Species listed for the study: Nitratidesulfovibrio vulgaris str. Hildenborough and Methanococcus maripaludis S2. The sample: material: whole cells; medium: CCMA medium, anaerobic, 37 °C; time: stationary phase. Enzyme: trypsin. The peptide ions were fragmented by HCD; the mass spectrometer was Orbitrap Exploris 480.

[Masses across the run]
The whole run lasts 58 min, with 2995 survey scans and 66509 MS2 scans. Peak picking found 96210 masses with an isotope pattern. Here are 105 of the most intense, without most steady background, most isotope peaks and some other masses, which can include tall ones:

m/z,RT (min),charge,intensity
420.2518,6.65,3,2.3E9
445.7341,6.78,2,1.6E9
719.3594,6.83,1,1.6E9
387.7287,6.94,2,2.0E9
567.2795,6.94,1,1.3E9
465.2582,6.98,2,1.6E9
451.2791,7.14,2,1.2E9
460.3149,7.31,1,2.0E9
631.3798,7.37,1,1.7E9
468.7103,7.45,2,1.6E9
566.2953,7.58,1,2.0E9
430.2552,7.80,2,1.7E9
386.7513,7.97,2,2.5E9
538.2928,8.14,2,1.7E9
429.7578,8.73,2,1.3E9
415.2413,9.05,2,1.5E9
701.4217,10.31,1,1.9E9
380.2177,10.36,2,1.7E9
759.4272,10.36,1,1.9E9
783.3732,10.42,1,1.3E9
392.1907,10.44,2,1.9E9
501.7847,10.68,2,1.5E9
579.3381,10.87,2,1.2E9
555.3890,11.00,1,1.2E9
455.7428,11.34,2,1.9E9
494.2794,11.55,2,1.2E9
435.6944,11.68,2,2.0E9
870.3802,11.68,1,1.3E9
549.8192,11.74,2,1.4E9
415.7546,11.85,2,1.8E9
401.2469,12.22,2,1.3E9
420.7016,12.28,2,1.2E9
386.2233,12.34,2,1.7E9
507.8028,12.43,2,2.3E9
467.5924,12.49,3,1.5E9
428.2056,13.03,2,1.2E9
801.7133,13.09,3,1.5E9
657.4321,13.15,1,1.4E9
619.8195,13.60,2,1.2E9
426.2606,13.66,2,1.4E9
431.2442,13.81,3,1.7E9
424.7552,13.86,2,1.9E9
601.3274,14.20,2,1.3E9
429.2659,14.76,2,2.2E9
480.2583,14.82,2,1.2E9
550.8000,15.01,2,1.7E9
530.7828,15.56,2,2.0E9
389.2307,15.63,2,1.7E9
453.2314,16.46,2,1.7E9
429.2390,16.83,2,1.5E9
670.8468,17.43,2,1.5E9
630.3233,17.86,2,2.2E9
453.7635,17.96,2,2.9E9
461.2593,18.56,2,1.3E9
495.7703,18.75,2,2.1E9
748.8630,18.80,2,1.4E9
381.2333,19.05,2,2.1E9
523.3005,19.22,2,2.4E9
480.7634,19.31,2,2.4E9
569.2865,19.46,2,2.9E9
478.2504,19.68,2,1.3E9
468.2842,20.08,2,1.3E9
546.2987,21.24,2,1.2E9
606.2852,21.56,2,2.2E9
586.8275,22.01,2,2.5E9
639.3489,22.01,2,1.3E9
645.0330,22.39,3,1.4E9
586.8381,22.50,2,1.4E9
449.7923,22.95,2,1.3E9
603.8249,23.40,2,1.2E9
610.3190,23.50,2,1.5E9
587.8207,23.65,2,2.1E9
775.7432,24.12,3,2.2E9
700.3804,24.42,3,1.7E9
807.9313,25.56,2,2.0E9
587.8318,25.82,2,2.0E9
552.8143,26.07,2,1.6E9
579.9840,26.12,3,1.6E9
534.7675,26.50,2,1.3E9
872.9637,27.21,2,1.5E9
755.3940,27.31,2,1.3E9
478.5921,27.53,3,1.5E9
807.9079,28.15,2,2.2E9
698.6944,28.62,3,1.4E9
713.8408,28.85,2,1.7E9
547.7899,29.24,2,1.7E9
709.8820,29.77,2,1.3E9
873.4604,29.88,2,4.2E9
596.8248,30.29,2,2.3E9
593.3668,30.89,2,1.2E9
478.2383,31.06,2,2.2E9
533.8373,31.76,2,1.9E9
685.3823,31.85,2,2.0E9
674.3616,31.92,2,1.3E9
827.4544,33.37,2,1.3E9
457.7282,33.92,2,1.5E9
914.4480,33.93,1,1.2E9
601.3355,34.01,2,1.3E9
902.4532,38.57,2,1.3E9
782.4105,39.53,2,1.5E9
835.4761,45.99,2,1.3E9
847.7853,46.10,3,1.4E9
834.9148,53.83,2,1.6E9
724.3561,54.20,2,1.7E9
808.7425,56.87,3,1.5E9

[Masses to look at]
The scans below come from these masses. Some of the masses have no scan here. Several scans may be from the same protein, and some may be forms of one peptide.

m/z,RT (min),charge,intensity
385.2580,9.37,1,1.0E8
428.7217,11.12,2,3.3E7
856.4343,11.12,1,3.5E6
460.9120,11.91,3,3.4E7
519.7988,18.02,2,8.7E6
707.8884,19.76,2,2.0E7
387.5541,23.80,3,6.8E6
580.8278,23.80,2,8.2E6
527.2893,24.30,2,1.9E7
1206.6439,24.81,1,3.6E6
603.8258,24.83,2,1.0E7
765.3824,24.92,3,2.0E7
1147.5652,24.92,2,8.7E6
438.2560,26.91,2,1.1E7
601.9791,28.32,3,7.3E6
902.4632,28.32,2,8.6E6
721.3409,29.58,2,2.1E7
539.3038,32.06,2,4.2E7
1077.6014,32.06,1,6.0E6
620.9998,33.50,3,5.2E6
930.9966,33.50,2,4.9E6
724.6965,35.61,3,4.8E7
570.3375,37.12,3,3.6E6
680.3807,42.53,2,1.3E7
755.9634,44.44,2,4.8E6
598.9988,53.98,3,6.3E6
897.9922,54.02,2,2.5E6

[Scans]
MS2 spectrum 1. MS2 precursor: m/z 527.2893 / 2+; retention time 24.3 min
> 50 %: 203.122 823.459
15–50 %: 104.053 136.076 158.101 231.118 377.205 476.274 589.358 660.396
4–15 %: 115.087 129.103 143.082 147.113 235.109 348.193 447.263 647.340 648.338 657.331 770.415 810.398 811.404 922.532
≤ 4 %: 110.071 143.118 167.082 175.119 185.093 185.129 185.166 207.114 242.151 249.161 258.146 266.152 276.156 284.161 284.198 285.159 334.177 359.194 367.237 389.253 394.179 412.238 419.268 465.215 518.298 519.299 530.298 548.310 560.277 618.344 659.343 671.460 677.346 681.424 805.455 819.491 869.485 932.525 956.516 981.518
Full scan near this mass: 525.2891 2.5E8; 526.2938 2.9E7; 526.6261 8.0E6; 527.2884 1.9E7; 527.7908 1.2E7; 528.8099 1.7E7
Candidates:
1. MVYALVTEK (0.99)
From: DNA-binding domain, excisionase family (DVU_3193, Q725M0, Nitratidesulfovibrio vulgaris)
Annotation: 147.113 (y1), 276.156 (y2), 377.205 (y3), 476.274 (y4), 589.358 (y5), 660.396 (y6), 823.459 (y7), 412.238 (y7(2+)), 922.532 (y8), 231.118 (b2), 394.179 (b3), 465.215 (b4), 129.103 (y1-H2O), 258.146 (y2-H2O), 359.194 (y3-H2O), 805.455 (y7-H2O), 203.122 (a2), 185.129 (int. AL), 207.114 (int. YA-CO), 235.109 (int. YA), 284.198 (int. ALV), 334.177 (int. VYA), 348.193 (int. YAL), 447.263 (int. VYAL), 104.053 (imm M), 136.076 (imm Y)
Likely also present: AGLYEEITR/2 at m/z 526.28, with 175.119 (y1), 242.151 (b3), 389.253 (y3), 518.298 (y4), 647.340 (y5), 810.398 (y6)

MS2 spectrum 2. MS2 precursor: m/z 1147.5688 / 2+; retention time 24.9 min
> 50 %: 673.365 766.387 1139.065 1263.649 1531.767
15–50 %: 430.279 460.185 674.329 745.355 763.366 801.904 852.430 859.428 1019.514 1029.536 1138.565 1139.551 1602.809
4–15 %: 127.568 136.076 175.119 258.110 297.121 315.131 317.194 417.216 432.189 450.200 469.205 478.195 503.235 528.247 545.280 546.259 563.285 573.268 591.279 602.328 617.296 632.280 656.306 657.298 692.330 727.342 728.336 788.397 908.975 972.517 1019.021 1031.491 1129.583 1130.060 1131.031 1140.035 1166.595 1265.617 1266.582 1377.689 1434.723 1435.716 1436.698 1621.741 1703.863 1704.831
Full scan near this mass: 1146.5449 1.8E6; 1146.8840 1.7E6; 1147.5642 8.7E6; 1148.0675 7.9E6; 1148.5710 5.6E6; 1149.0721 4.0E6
Candidates:
1. EQGYLTAPGNPHGIADAGDIAAR (0.99)
From: DNA-binding domain, excisionase family (DVU_3193, Q725M0, Nitratidesulfovibrio vulgaris)
Annotation: 175.119 (y1), 317.194 (y3), 430.279 (y4), 602.328 (y6), 673.365 (y7), 788.397 (y8), 859.428 (y9), 972.517 (y10), 1029.536 (y11), 1166.595 (y12), 1263.649 (y13), 1377.689 (y14), 1434.723 (y15), 1531.767 (y16), 766.387 (y16(2+)), 1602.809 (y17), 801.904 (y17(2+)), 1703.863 (y18), 852.430 (y18(2+)), 908.975 (y19(2+)), 1019.021 (y21(2+)), 258.110 (b2), 315.131 (b3), 478.195 (b4), 591.279 (b5), 692.330 (b6), 763.366 (b7), 1031.491 (b10), 1435.716 (b14), 297.121 (b3-H2O), 460.185 (b4-H2O), 573.268 (b5-H2O), 745.355 (b7-H2O), 450.200 (a4), 563.285 (a5), 1138.565 (precursor-H2O(2+)), 1139.065 (precursor-NH3(2+)), 503.235 (int. PGNPH), 136.076 (imm Y), 1019.514 (y21(2+) M+1)

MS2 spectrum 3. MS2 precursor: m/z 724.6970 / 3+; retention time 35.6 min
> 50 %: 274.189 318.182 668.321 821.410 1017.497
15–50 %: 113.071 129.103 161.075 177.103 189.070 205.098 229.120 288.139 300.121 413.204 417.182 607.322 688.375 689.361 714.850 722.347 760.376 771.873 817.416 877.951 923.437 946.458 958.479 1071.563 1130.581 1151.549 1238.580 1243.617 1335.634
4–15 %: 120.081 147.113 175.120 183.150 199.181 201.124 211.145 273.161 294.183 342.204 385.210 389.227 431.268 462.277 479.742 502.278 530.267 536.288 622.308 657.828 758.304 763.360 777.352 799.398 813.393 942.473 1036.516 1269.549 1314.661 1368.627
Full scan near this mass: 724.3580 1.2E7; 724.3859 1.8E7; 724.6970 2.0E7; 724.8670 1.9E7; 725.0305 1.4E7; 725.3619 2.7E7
Candidates: none found
Seems to contain ions of: GFLLAEEPEMAIK/2 at m/z 724.39, with 147.113 (y1), 205.098 (b2), 318.182 (b3), 431.268 (b4), 462.277 (y4), 688.375 (y6), 817.416 (y7), 946.458 (y8), 1017.497 (y9), 1130.581 (y10)

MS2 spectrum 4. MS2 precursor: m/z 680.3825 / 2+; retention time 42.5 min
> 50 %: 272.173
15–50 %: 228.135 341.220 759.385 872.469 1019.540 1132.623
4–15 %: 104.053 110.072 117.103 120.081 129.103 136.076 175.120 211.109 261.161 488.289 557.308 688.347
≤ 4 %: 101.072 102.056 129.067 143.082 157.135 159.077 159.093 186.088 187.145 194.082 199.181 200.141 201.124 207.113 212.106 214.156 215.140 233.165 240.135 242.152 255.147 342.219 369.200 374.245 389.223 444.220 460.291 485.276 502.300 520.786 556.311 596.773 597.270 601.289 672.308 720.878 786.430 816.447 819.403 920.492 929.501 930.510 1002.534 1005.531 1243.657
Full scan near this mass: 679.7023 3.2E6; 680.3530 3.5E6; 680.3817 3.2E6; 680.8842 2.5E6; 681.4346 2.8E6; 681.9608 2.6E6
Candidates:
1. VQLFIAMLGDPR (0.99)
From: DNA-binding domain, excisionase family (DVU_3193, Q725M0, Nitratidesulfovibrio vulgaris)
Annotation: 175.120 (y1), 272.173 (y2), 444.220 (y4), 557.308 (y5), 688.347 (y6), 759.385 (y7), 872.469 (y8), 1019.540 (y9), 1132.623 (y10), 228.135 (b2), 341.220 (b3), 488.289 (b4), 255.147 (y2-NH3), 1243.657 (y11-NH3), 211.109 (b2-NH3), 786.430 (b7-NH3), 200.141 (a2), 460.291 (a4), 214.156 (int. QL-CO), 233.165 (int. LF-CO), 242.152 (int. QL), 261.161 (int. LF), 374.245 (int. LFI), 389.223 (int. QLF), 101.072 (imm Q), 104.053 (imm M), 120.081 (imm F)

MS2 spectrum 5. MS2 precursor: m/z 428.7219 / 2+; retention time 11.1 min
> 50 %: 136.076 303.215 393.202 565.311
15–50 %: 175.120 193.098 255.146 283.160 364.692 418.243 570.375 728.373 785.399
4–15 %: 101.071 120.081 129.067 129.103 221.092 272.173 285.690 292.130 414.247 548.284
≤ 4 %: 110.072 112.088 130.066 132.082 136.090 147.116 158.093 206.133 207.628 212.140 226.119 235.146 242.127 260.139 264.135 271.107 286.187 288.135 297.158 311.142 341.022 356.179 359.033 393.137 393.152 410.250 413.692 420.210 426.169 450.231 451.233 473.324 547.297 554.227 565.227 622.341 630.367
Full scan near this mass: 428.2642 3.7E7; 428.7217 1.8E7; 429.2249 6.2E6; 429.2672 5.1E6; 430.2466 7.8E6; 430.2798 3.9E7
Candidates:
1. AGYFDKR (0.99)
From: DNA-binding domain, excisionase family (DVU_3193, Q725M0, Nitratidesulfovibrio vulgaris)
Annotation: 175.120 (y1), 303.215 (y2), 418.243 (y3), 565.311 (y4), 283.160 (y4(2+)), 728.373 (y5), 364.692 (y5(2+)), 785.399 (y6), 393.202 (y6(2+)), 129.067 (b2), 292.130 (b3), 554.227 (b5), 158.093 (y1-NH3), 286.187 (y2-NH3), 547.297 (y4-H2O), 548.284 (y4-NH3), 356.179 (y5-NH3(2+)), 101.071 (a2), 264.135 (a3), 420.210 (precursor-NH3(2+)), 193.098 (int. GY-CO), 221.092 (int. GY), 311.142 (int. YF), 426.169 (int. YFD), 112.088 (imm R-NH3), 120.081 (imm F), 136.076 (imm Y)

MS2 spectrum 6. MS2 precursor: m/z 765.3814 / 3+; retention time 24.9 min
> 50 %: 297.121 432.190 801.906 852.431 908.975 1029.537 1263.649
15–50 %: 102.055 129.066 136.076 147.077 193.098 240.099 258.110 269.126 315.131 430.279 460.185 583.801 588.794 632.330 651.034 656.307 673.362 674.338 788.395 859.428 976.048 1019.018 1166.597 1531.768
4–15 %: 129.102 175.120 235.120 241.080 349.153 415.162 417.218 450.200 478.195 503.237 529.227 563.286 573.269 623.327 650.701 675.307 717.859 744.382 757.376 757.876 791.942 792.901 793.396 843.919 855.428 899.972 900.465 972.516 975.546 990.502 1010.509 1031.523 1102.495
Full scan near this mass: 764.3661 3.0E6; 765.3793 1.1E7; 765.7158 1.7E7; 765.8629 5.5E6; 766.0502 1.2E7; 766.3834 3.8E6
Same neutral mass as scan 2, at another charge and at about the same time. The peaks in common include that scan's y11, y12, y13, y16, y17(2+), y18(2+), y19(2+) and y21(2+).
Candidates:
1. EQGYLTAPGNPHGIADAGDIAAR (0.99)
From: DNA-binding domain, excisionase family (DVU_3193, Q725M0, Nitratidesulfovibrio vulgaris)
Annotation: 175.120 (y1), 430.279 (y4), 673.362 (y7), 788.395 (y8), 859.428 (y9), 972.516 (y10), 1029.537 (y11), 1166.597 (y12), 583.801 (y12(2+)), 1263.649 (y13), 632.330 (y13(2+)), 717.859 (y15(2+)), 1531.768 (y16), 801.906 (y17(2+)), 852.431 (y18(2+)), 908.975 (y19(2+)), 990.502 (y20(2+)), 1019.018 (y21(2+)), 258.110 (b2), 315.131 (b3), 478.195 (b4), 623.327 (y13-H2O(2+)), 757.376 (y16-H2O(2+)), 757.876 (y16-NH3(2+)), 792.901 (y17-H2O(2+)), 793.396 (y17-NH3(2+)), 843.919 (y18-NH3(2+)), 899.972 (y19-H2O(2+)), 900.465 (y19-NH3(2+)), 1010.509 (y21-NH3(2+)), 240.099 (b2-H2O), 241.080 (b2-NH3), 297.121 (b3-H2O), 460.185 (b4-H2O), 573.269 (b5-H2O), 675.307 (b6-NH3), 102.055 (a1), 450.200 (a4), 129.066 (int. AG), 235.120 (int. PH), 269.126 (int. PGN), 349.153 (int. QGY), 503.237 (int. PGNPH), 136.076 (imm Y)

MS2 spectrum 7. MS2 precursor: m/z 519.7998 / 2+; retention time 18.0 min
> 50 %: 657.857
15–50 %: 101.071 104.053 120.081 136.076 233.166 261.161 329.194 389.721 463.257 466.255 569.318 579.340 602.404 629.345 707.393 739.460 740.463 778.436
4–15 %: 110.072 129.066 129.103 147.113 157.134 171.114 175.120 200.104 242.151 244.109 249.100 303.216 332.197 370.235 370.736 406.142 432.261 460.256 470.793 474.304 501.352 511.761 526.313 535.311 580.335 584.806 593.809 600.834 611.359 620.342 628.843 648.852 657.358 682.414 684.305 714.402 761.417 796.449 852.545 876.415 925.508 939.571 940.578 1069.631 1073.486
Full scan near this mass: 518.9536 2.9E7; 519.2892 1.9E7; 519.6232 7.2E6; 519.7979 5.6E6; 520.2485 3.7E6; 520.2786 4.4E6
Candidates:
1. LFAQLHPGR (0.99)
From: DNA-binding domain, excisionase family (DVU_3193, Q725M0, Nitratidesulfovibrio vulgaris)
Annotation: 175.120 (y1), 329.194 (y3), 466.255 (y4), 579.340 (y5), 707.393 (y6), 778.436 (y7), 389.721 (y7(2+)), 925.508 (y8), 463.257 (y8(2+)), 261.161 (b2), 332.197 (b3), 460.256 (b4), 233.166 (a2), 432.261 (a4), 101.071 (imm Q), 110.072 (imm H), 120.081 (imm F)

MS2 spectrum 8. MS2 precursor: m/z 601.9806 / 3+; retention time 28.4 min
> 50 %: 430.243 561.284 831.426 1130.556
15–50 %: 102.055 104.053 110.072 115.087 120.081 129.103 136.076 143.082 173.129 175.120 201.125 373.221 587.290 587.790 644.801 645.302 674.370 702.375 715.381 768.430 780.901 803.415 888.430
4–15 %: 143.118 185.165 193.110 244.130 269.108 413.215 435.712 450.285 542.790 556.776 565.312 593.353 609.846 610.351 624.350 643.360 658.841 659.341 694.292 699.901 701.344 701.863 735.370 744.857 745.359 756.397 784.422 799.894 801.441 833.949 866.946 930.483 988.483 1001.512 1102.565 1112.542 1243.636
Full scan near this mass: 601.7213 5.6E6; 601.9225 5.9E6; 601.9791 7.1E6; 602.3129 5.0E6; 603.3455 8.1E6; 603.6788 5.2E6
Candidates:
1. AATMIREDLEIMGPTR (0.99)
From: Flagellar motor switch protein FliG (fliG, Q72FA2, Nitratidesulfovibrio vulgaris)
Annotation: 175.120 (y1), 373.221 (y3), 430.243 (y4), 561.284 (y5), 674.370 (y6), 803.415 (y7), 658.841 (y11(2+)), 715.381 (y12(2+)), 780.901 (y13(2+)), 831.426 (y14(2+)), 866.946 (y15(2+)), 143.082 (b2), 244.130 (b3), 888.430 (b8), 1001.512 (b9), 1130.556 (b10), 1243.636 (b11), 413.215 (y4-NH3), 435.712 (b8-H2O(2+)), 1112.542 (b10-H2O), 556.776 (b10-H2O(2+)), 115.087 (a2), 1102.565 (a10), 102.055 (imm E), 104.053 (imm M), 659.341 (y11(2+) M+1)

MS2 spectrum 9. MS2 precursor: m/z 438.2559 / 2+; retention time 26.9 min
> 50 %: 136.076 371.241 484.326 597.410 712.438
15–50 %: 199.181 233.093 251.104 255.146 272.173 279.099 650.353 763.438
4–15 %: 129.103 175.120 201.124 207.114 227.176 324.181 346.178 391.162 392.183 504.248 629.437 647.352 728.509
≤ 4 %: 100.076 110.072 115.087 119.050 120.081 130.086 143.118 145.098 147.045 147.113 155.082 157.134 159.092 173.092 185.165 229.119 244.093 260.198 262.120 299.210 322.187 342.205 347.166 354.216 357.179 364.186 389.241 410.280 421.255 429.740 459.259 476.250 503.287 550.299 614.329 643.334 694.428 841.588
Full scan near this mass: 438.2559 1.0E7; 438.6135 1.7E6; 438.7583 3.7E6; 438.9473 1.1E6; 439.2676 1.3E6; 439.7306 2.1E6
Candidates:
1. YDLLVPR (0.99)
From: DNA-binding domain, excisionase family (DVU_3193, Q725M0, Nitratidesulfovibrio vulgaris)
Annotation: 175.120 (y1), 272.173 (y2), 371.241 (y3), 484.326 (y4), 597.410 (y5), 299.210 (y5(2+)), 712.438 (y6), 279.099 (b2), 392.183 (b3), 255.146 (y2-NH3), 354.216 (y3-NH3), 694.428 (y6-H2O), 251.104 (a2), 364.186 (a3), 429.740 (precursor-NH3(2+)), 199.181 (int. LL-CO), 201.124 (int. DL-CO), 227.176 (int. LL), 229.119 (int. DL), 342.205 (int. DLL), 136.076 (imm Y)

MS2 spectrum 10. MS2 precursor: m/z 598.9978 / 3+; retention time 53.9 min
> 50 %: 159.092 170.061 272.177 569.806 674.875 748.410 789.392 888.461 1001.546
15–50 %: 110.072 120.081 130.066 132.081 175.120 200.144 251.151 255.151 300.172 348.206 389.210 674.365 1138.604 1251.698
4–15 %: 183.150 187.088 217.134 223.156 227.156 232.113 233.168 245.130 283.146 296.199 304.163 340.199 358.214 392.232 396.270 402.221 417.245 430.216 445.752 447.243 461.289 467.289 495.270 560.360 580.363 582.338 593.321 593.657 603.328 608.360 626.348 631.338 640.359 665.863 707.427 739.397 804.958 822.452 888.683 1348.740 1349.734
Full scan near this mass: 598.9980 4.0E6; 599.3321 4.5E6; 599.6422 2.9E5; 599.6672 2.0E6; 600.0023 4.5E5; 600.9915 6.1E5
Candidates:
1. WLFPLHLVDAWLER (0.99)
From: DNA-binding domain, excisionase family (DVU_3193, Q725M0, Nitratidesulfovibrio vulgaris)
Annotation: 175.120 (y1), 304.163 (y2), 417.245 (y3), 603.328 (y4), 674.365 (y5), 789.392 (y6), 888.461 (y7), 1001.546 (y8), 1138.604 (y9), 569.806 (y9(2+)), 1251.698 (y10), 626.348 (y10(2+)), 1348.740 (y11), 674.875 (y11(2+)), 748.410 (y12(2+)), 804.958 (y13(2+)), 300.172 (b2), 447.243 (b3), 272.177 (a2), 593.321 (precursor-NH3(3+)), 217.134 (int. FP-CO), 223.156 (int. LH-CO), 245.130 (int. FP), 251.151 (int. LH), 348.206 (int. PLH), 358.214 (int. LFP), 461.289 (int. PLHL), 495.270 (int. FPLH), 560.360 (int. PLHLV), 110.072 (imm H), 120.081 (imm F), 159.092 (imm W), 593.657 (precursor-NH3(3+) M+1), 1349.734 (y11 M+1)

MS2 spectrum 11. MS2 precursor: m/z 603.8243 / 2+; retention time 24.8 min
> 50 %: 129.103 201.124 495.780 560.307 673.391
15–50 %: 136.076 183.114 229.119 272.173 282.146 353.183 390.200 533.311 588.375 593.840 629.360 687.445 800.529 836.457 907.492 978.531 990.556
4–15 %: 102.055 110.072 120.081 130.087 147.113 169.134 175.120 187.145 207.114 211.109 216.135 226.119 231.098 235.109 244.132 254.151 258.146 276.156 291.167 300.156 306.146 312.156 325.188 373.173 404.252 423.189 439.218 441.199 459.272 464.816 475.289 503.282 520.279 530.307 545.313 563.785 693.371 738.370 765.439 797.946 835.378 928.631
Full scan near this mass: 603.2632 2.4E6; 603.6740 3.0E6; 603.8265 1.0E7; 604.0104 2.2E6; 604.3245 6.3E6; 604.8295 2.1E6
Candidates:
1. EVAAYLGINEK (0.99)
From: DNA-binding domain, excisionase family (DVU_3193, Q725M0, Nitratidesulfovibrio vulgaris)
Annotation: 147.113 (y1), 276.156 (y2), 390.200 (y3), 503.282 (y4), 560.307 (y5), 673.391 (y6), 836.457 (y7), 907.492 (y8), 978.531 (y9), 229.119 (b2), 300.156 (b3), 129.103 (y1-H2O), 130.087 (y1-NH3), 258.146 (y2-H2O), 373.173 (y3-NH3), 211.109 (b2-H2O), 282.146 (b3-H2O), 353.183 (b4-H2O), 102.055 (a1), 201.124 (a2), 207.114 (int. AY-CO), 235.109 (int. AY), 306.146 (int. AAY), 136.076 (imm Y)
Likely also present: YDKLVLALGSK/2 at m/z 603.86, with 291.167 (y3), 404.252 (y4), 475.289 (y5), 520.279 (b4), 588.375 (y6), 687.445 (y7), 800.529 (y8)

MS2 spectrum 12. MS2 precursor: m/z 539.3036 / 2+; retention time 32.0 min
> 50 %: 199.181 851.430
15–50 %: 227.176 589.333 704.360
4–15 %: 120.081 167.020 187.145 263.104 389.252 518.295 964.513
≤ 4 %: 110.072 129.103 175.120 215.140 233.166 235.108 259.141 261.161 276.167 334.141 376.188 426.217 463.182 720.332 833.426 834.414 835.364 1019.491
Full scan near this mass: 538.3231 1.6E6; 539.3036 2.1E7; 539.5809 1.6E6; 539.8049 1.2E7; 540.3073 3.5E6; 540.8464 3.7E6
Candidates:
1. LLFDAELTR (0.99)
From: DNA-binding domain, excisionase family (DVU_3193, Q725M0, Nitratidesulfovibrio vulgaris)
Annotation: 175.120 (y1), 276.167 (y2), 389.252 (y3), 518.295 (y4), 589.333 (y5), 704.360 (y6), 851.430 (y7), 426.217 (y7(2+)), 964.513 (y8), 227.176 (b2), 259.141 (y2-NH3), 833.426 (y7-H2O), 199.181 (a2), 187.145 (int. LT-CO), 215.140 (int. LT), 233.166 (int. LF-CO), 235.108 (int. FD-CO), 261.161 (int. LF), 263.104 (int. FD), 334.141 (int. FDA), 376.188 (int. LFD), 463.182 (int. FDAE), 120.081 (imm F)

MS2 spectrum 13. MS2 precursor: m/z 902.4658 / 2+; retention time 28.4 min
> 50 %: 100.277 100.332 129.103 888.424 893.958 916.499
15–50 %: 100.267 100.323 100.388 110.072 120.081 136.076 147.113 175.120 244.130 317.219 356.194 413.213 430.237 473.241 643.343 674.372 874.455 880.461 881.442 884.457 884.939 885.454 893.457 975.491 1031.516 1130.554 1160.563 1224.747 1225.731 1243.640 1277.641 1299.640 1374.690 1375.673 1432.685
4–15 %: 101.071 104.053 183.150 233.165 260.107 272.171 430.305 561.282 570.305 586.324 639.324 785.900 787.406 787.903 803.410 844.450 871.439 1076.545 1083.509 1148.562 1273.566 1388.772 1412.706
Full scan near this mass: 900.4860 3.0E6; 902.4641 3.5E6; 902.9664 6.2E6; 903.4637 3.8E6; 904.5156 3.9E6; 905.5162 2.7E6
Same neutral mass as scan 8, in a different charge state and at about the same time. Recurring here: scan 8's b8, b10, b11, y1, y4, y5, y6 and y7.
Candidates:
1. AATMIREDLEIMGPTR (0.99)
From: Flagellar motor switch protein FliG (fliG, Q72FA2, Nitratidesulfovibrio vulgaris)
Annotation: 175.120 (y1), 430.237 (y4), 561.282 (y5), 674.372 (y6), 803.410 (y7), 916.499 (y8), 1031.516 (y9), 1160.563 (y10), 244.130 (b3), 888.424 (b8), 1130.554 (b10), 1243.640 (b11), 1374.690 (b12), 356.194 (y3-NH3), 413.213 (y4-NH3), 1299.640 (y11-NH3), 893.457 (precursor-H2O(2+)), 893.958 (precursor-NH3(2+)), 104.053 (imm M)

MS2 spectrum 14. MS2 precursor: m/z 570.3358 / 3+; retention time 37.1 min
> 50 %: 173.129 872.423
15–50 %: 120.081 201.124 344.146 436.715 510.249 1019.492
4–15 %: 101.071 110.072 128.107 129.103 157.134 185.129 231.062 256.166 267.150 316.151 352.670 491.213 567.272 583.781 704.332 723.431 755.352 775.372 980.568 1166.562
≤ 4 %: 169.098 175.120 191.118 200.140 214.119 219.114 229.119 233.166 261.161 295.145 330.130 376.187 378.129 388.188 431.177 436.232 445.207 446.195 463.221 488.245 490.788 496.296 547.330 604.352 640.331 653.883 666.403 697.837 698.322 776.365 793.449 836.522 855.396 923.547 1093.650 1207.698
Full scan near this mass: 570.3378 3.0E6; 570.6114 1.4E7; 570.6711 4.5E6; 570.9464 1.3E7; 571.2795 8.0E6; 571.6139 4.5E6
Candidates:
1. LAAFVNLGSLGGLHALR (0.90)
From: DNA-binding domain, excisionase family (DVU_3193, Q725M0, Nitratidesulfovibrio vulgaris)
Annotation: 175.120 (y1), 496.296 (y4), 666.403 (y6), 723.431 (y7), 836.522 (y8), 923.547 (y9), 980.568 (y10), 490.788 (y10(2+)), 1093.650 (y11), 547.330 (y11(2+)), 1207.698 (y12), 604.352 (y12(2+)), 653.883 (y13(2+)), 185.129 (b2), 256.166 (b3), 157.134 (a2), 110.072 (imm H), 120.081 (imm F)
Likely also present: TVDDLFFPAHMNFR/3 at m/z 570.61, with 201.124 (b2), 316.151 (b3), 431.177 (b4), 436.232 (y3), 567.272 (y4), 704.332 (y5), 775.372 (y6), 872.423 (y7), 1019.492 (y8), 1166.562 (y9)

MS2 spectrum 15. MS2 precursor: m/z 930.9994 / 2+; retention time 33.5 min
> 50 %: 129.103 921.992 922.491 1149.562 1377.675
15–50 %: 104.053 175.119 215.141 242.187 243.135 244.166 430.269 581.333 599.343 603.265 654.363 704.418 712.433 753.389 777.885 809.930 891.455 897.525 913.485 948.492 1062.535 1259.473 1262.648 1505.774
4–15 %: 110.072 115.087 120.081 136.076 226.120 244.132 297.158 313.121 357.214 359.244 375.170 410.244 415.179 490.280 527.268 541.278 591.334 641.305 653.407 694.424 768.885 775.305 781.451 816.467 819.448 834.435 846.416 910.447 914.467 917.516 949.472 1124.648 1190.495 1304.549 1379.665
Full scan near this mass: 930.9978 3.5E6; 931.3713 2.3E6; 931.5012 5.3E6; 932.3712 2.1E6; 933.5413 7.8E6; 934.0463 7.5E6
Candidates:
1. ELLKDISNEDLTMALR (0.99)
From: Flagellar motor switch protein FliG (fliG, Q72FA2, Nitratidesulfovibrio vulgaris)
Annotation: 175.119 (y1), 359.244 (y3), 490.280 (y4), 591.334 (y5), 704.418 (y6), 819.448 (y7), 948.492 (y8), 1062.535 (y9), 1149.562 (y10), 1262.648 (y11), 1377.675 (y12), 1505.774 (y13), 753.389 (y13(2+)), 809.930 (y14(2+)), 243.135 (b2), 599.343 (b5), 712.433 (b6), 581.333 (b5-H2O), 694.424 (b6-H2O), 781.451 (b7-H2O), 215.141 (a2), 921.992 (precursor-H2O(2+)), 922.491 (precursor-NH3(2+)), 242.187 (int. LK), 357.214 (int. LKD), 104.053 (imm M)
Likely also present: KDMPMPGGMGGMGGMGGMY/2 at m/z 931.37, with 244.132 (b2), 313.121 (y2), 375.170 (b3), 603.265 (b5), 1190.495 (b12), 1259.473 (y14)

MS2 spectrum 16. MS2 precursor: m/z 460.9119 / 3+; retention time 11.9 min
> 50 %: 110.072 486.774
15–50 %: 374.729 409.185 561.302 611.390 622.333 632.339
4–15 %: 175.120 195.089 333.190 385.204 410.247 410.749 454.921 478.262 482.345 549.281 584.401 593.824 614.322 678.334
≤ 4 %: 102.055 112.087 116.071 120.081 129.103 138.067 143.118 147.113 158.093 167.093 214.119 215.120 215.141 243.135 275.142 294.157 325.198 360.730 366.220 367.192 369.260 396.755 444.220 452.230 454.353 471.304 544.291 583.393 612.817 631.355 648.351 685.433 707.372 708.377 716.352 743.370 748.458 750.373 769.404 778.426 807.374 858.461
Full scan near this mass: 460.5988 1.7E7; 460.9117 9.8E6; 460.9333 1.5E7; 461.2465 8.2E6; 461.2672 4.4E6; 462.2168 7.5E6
Candidates:
1. HGVDPARVPGYGR (0.99)
From: DNA-binding domain, excisionase family (DVU_3193, Q725M0, Nitratidesulfovibrio vulgaris)
Annotation: 175.120 (y1), 452.230 (y4), 549.281 (y5), 275.142 (y5(2+)), 648.351 (y6), 486.774 (y9(2+)), 544.291 (y10(2+)), 593.824 (y11(2+)), 622.333 (y12(2+)), 195.089 (b2), 294.157 (b3), 409.185 (b4), 367.192 (b7(2+)), 158.093 (y1-NH3), 858.461 (y8-NH3), 478.262 (y9-NH3(2+)), 716.352 (b7-NH3), 167.093 (a2), 325.198 (int. PAR), 110.072 (imm H), 112.087 (imm R-NH3)

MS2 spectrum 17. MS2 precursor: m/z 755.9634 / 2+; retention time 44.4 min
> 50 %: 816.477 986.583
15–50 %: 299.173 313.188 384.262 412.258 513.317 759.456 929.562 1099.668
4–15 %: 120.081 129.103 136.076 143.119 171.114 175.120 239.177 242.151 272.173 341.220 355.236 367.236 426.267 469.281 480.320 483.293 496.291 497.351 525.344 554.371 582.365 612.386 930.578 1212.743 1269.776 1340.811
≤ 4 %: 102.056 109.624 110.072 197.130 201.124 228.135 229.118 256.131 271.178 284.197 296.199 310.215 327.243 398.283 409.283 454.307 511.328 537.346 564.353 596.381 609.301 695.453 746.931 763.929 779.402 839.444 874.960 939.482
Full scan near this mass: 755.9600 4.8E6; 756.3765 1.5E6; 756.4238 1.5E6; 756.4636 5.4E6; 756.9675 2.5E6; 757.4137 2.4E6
Candidates:
1. AVAGLLGLGFVPLQR (0.99)
From: DNA-binding domain, excisionase family (DVU_3193, Q725M0, Nitratidesulfovibrio vulgaris)
Annotation: 175.120 (y1), 513.317 (y4), 612.386 (y5), 759.456 (y6), 816.477 (y7), 929.562 (y8), 986.583 (y9), 1099.668 (y10), 1212.743 (y11), 1269.776 (y12), 1340.811 (y13), 171.114 (b2), 242.151 (b3), 299.173 (b4), 412.258 (b5), 525.344 (b6), 582.365 (b7), 695.453 (b8), 496.291 (y4-NH3), 564.353 (b7-H2O), 143.119 (a2), 271.178 (a4), 384.262 (a5), 554.371 (a7), 197.130 (int. VP), 228.135 (int. VAG), 284.197 (int. GLL), 310.215 (int. VPL), 341.220 (int. VAGL), 355.236 (int. AGLL), 120.081 (imm F)

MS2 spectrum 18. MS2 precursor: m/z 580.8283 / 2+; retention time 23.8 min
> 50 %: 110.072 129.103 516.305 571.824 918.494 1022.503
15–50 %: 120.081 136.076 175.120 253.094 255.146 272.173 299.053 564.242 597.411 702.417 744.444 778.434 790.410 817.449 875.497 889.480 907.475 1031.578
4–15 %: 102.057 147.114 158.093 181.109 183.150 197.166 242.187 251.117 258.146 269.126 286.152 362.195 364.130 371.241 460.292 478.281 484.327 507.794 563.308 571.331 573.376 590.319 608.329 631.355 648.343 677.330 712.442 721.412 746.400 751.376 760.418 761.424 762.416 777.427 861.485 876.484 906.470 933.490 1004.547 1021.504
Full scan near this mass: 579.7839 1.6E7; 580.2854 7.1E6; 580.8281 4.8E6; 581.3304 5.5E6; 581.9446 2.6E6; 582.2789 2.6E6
Relative to scan 9, this peptide measures about 285.14 Da heavier. Shared peaks include that scan's y1, y2, y3, y4, y5 and y6. Shifted by that mass: that scan's b2 to 564.242 (b4 here), b3 to 677.330 (b5 here).
Candidates:
1. ERYDLLVPR (0.99)
From: DNA-binding domain, excisionase family (DVU_3193, Q725M0, Nitratidesulfovibrio vulgaris)
Annotation: 175.120 (y1), 272.173 (y2), 371.241 (y3), 484.327 (y4), 597.411 (y5), 712.442 (y6), 875.497 (y7), 516.305 (y8(2+)), 286.152 (b2), 564.242 (b4), 677.330 (b5), 790.410 (b6), 889.480 (b7), 158.093 (y1-NH3), 255.146 (y2-NH3), 507.794 (y8-NH3(2+)), 269.126 (b2-NH3), 102.057 (a1), 762.416 (a6), 861.485 (a7), 571.824 (precursor-H2O(2+)), 136.076 (imm Y)
Likely also present: KLTDEITALR/2 at m/z 580.34, with 242.187 (b2), 460.292 (y4), 573.376 (y5), 702.417 (y6), 817.449 (y7), 918.494 (y8), 1031.578 (y9)

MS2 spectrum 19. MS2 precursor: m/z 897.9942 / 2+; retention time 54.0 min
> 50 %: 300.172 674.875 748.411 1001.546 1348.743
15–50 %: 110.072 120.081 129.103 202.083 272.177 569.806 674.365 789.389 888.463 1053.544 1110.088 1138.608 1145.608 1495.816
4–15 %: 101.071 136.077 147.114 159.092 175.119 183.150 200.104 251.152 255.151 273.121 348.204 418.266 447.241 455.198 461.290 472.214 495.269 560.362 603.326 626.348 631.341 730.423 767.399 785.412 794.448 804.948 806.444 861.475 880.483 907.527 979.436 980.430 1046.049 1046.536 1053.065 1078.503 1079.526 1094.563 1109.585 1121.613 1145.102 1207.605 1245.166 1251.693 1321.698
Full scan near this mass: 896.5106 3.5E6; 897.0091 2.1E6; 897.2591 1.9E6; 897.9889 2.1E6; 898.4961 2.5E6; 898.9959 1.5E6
Same neutral mass as scan 10, in a different charge state and at about the same time. Shared peaks include scan 10's y9, y9(2+), y10, y10(2+), y11, y11(2+), y12(2+) and y13(2+).
Candidates:
1. WLFPLHLVDAWLER (0.99)
From: DNA-binding domain, excisionase family (DVU_3193, Q725M0, Nitratidesulfovibrio vulgaris)
Annotation: 175.119 (y1), 603.326 (y4), 674.365 (y5), 789.389 (y6), 888.463 (y7), 1001.546 (y8), 1138.608 (y9), 569.806 (y9(2+)), 1251.693 (y10), 626.348 (y10(2+)), 1348.743 (y11), 674.875 (y11(2+)), 1495.816 (y12), 748.411 (y12(2+)), 804.948 (y13(2+)), 300.172 (b2), 447.241 (b3), 794.448 (b6), 907.527 (b7), 1121.613 (b9), 272.177 (a2), 251.152 (int. LH), 348.204 (int. PLH), 461.290 (int. PLHL), 560.362 (int. PLHLV), 110.072 (imm H), 120.081 (imm F), 159.092 (imm W)

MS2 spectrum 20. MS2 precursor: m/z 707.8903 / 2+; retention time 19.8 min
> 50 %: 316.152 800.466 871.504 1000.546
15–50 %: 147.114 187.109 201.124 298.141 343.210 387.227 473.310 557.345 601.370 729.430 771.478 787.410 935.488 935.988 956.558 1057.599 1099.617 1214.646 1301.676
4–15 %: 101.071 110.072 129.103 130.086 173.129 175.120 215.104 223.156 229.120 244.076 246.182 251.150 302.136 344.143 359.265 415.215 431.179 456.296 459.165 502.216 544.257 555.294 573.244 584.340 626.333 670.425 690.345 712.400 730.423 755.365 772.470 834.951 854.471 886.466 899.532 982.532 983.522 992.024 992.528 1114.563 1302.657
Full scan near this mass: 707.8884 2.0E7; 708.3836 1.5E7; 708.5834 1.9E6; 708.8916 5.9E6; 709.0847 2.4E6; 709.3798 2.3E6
Candidates:
1. LSDVEAAQQNIVK (0.90)
From: Flagellar motor switch protein FliG (fliG, Q72FA2, Nitratidesulfovibrio vulgaris)
Annotation: 147.114 (y1), 246.182 (y2), 359.265 (y3), 473.310 (y4), 601.370 (y5), 729.430 (y6), 800.466 (y7), 871.504 (y8), 1000.546 (y9), 1099.617 (y10), 1214.646 (y11), 1301.676 (y12), 201.124 (b2), 316.152 (b3), 129.103 (y1-H2O), 130.086 (y1-NH3), 584.340 (y5-NH3), 712.400 (y6-NH3), 854.471 (y8-NH3), 982.532 (y9-H2O), 983.522 (y9-NH3), 298.141 (b3-H2O), 173.129 (a2), 187.109 (int. DV-CO), 215.104 (int. DV), 229.120 (int. VE), 302.136 (int. SDV), 431.179 (int. SDVE), 101.071 (imm Q)

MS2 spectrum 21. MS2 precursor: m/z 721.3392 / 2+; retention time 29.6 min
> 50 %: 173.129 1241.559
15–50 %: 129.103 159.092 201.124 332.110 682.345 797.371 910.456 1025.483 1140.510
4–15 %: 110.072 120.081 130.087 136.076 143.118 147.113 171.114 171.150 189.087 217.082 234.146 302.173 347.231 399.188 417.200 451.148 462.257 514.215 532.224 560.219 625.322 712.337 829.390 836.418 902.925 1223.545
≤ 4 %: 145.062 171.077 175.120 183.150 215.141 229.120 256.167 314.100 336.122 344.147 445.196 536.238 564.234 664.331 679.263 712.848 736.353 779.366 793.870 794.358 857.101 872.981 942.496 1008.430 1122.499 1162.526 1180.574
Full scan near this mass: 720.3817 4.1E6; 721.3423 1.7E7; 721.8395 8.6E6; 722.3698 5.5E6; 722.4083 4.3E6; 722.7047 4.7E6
Candidates:
1. SLTDDLDGYDLSK (0.99)
From: DNA-binding domain, excisionase family (DVU_3193, Q725M0, Nitratidesulfovibrio vulgaris)
Annotation: 147.113 (y1), 234.146 (y2), 347.231 (y3), 462.257 (y4), 625.322 (y5), 682.345 (y6), 797.371 (y7), 399.188 (y7(2+)), 910.456 (y8), 1025.483 (y9), 1140.510 (y10), 1241.559 (y11), 201.124 (b2), 302.173 (b3), 417.200 (b4), 532.224 (b5), 129.103 (y1-H2O), 130.087 (y1-NH3), 664.331 (y6-H2O), 779.366 (y7-H2O), 1122.499 (y10-H2O), 1223.545 (y11-H2O), 514.215 (b5-H2O), 173.129 (a2), 712.337 (precursor-H2O(2+)), 189.087 (int. TD-CO), 215.141 (int. LT), 217.082 (int. TD), 229.120 (int. DL), 314.100 (int. TDD-H2O), 332.110 (int. TDD), 336.122 (int. DGY), 344.147 (int. DDL), 445.196 (int. LTDD), 451.148 (int. DGYD), 136.076 (imm Y)

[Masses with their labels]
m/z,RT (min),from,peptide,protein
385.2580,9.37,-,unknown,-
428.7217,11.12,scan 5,AGYFDKR,"DNA-binding domain, excisionase family (Q725M0)"
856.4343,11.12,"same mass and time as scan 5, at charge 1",AGYFDKR,"DNA-binding domain, excisionase family (Q725M0)"
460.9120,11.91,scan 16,HGVDPARVPGYGR,"DNA-binding domain, excisionase family (Q725M0)"
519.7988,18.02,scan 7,LFAQLHPGR,"DNA-binding domain, excisionase family (Q725M0)"
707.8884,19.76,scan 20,LSDVEAAQQNIVK,fliG
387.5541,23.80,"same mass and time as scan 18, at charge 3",ERYDLLVPR,"DNA-binding domain, excisionase family (Q725M0)"
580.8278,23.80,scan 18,ERYDLLVPR,"DNA-binding domain, excisionase family (Q725M0)"
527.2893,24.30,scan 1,MVYALVTEK,"DNA-binding domain, excisionase family (Q725M0)"
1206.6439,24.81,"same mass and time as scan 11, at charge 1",EVAAYLGINEK,"DNA-binding domain, excisionase family (Q725M0)"
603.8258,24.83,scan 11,EVAAYLGINEK,"DNA-binding domain, excisionase family (Q725M0)"
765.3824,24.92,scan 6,EQGYLTAPGNPHGIADAGDIAAR,"DNA-binding domain, excisionase family (Q725M0)"
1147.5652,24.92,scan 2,EQGYLTAPGNPHGIADAGDIAAR,"DNA-binding domain, excisionase family (Q725M0)"
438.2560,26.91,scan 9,YDLLVPR,"DNA-binding domain, excisionase family (Q725M0)"
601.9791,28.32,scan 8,AATMIREDLEIMGPTR,fliG
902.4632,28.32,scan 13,AATMIREDLEIMGPTR,fliG
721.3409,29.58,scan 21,SLTDDLDGYDLSK,"DNA-binding domain, excisionase family (Q725M0)"
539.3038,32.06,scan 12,LLFDAELTR,"DNA-binding domain, excisionase family (Q725M0)"
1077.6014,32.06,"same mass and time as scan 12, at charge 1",LLFDAELTR,"DNA-binding domain, excisionase family (Q725M0)"
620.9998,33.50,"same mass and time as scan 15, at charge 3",ELLKDISNEDLTMALR,fliG
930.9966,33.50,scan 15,ELLKDISNEDLTMALR,fliG
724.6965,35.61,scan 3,unknown,-
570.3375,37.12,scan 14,LAAFVNLGSLGGLHALR,"DNA-binding domain, excisionase family (Q725M0)"
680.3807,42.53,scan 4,VQLFIAMLGDPR,"DNA-binding domain, excisionase family (Q725M0)"
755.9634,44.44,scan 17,AVAGLLGLGFVPLQR,"DNA-binding domain, excisionase family (Q725M0)"
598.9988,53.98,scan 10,WLFPLHLVDAWLER,"DNA-binding domain, excisionase family (Q725M0)"
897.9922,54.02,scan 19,WLFPLHLVDAWLER,"DNA-binding domain, excisionase family (Q725M0)"

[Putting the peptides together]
- Scans 1, 2, 4, 5, 6, 7, 9, 10, 11, 12, 14, 16, 17, 18, 19 and 21: 14 peptides of DNA-binding domain, excisionase family (DVU_3193, Q725M0, Nitratidesulfovibrio vulgaris). These scans cover residues 72-91, 102-115, 149-174, 215-237, 252-273, 298-340 and 343-355 of its 366 residues.
- Scans 8, 13, 15 and 20: 3 peptides of Flagellar motor switch protein FliG (fliG, Q72FA2, Nitratidesulfovibrio vulgaris). These scans cover residues 255-270 and 288-316 of its 338 residues.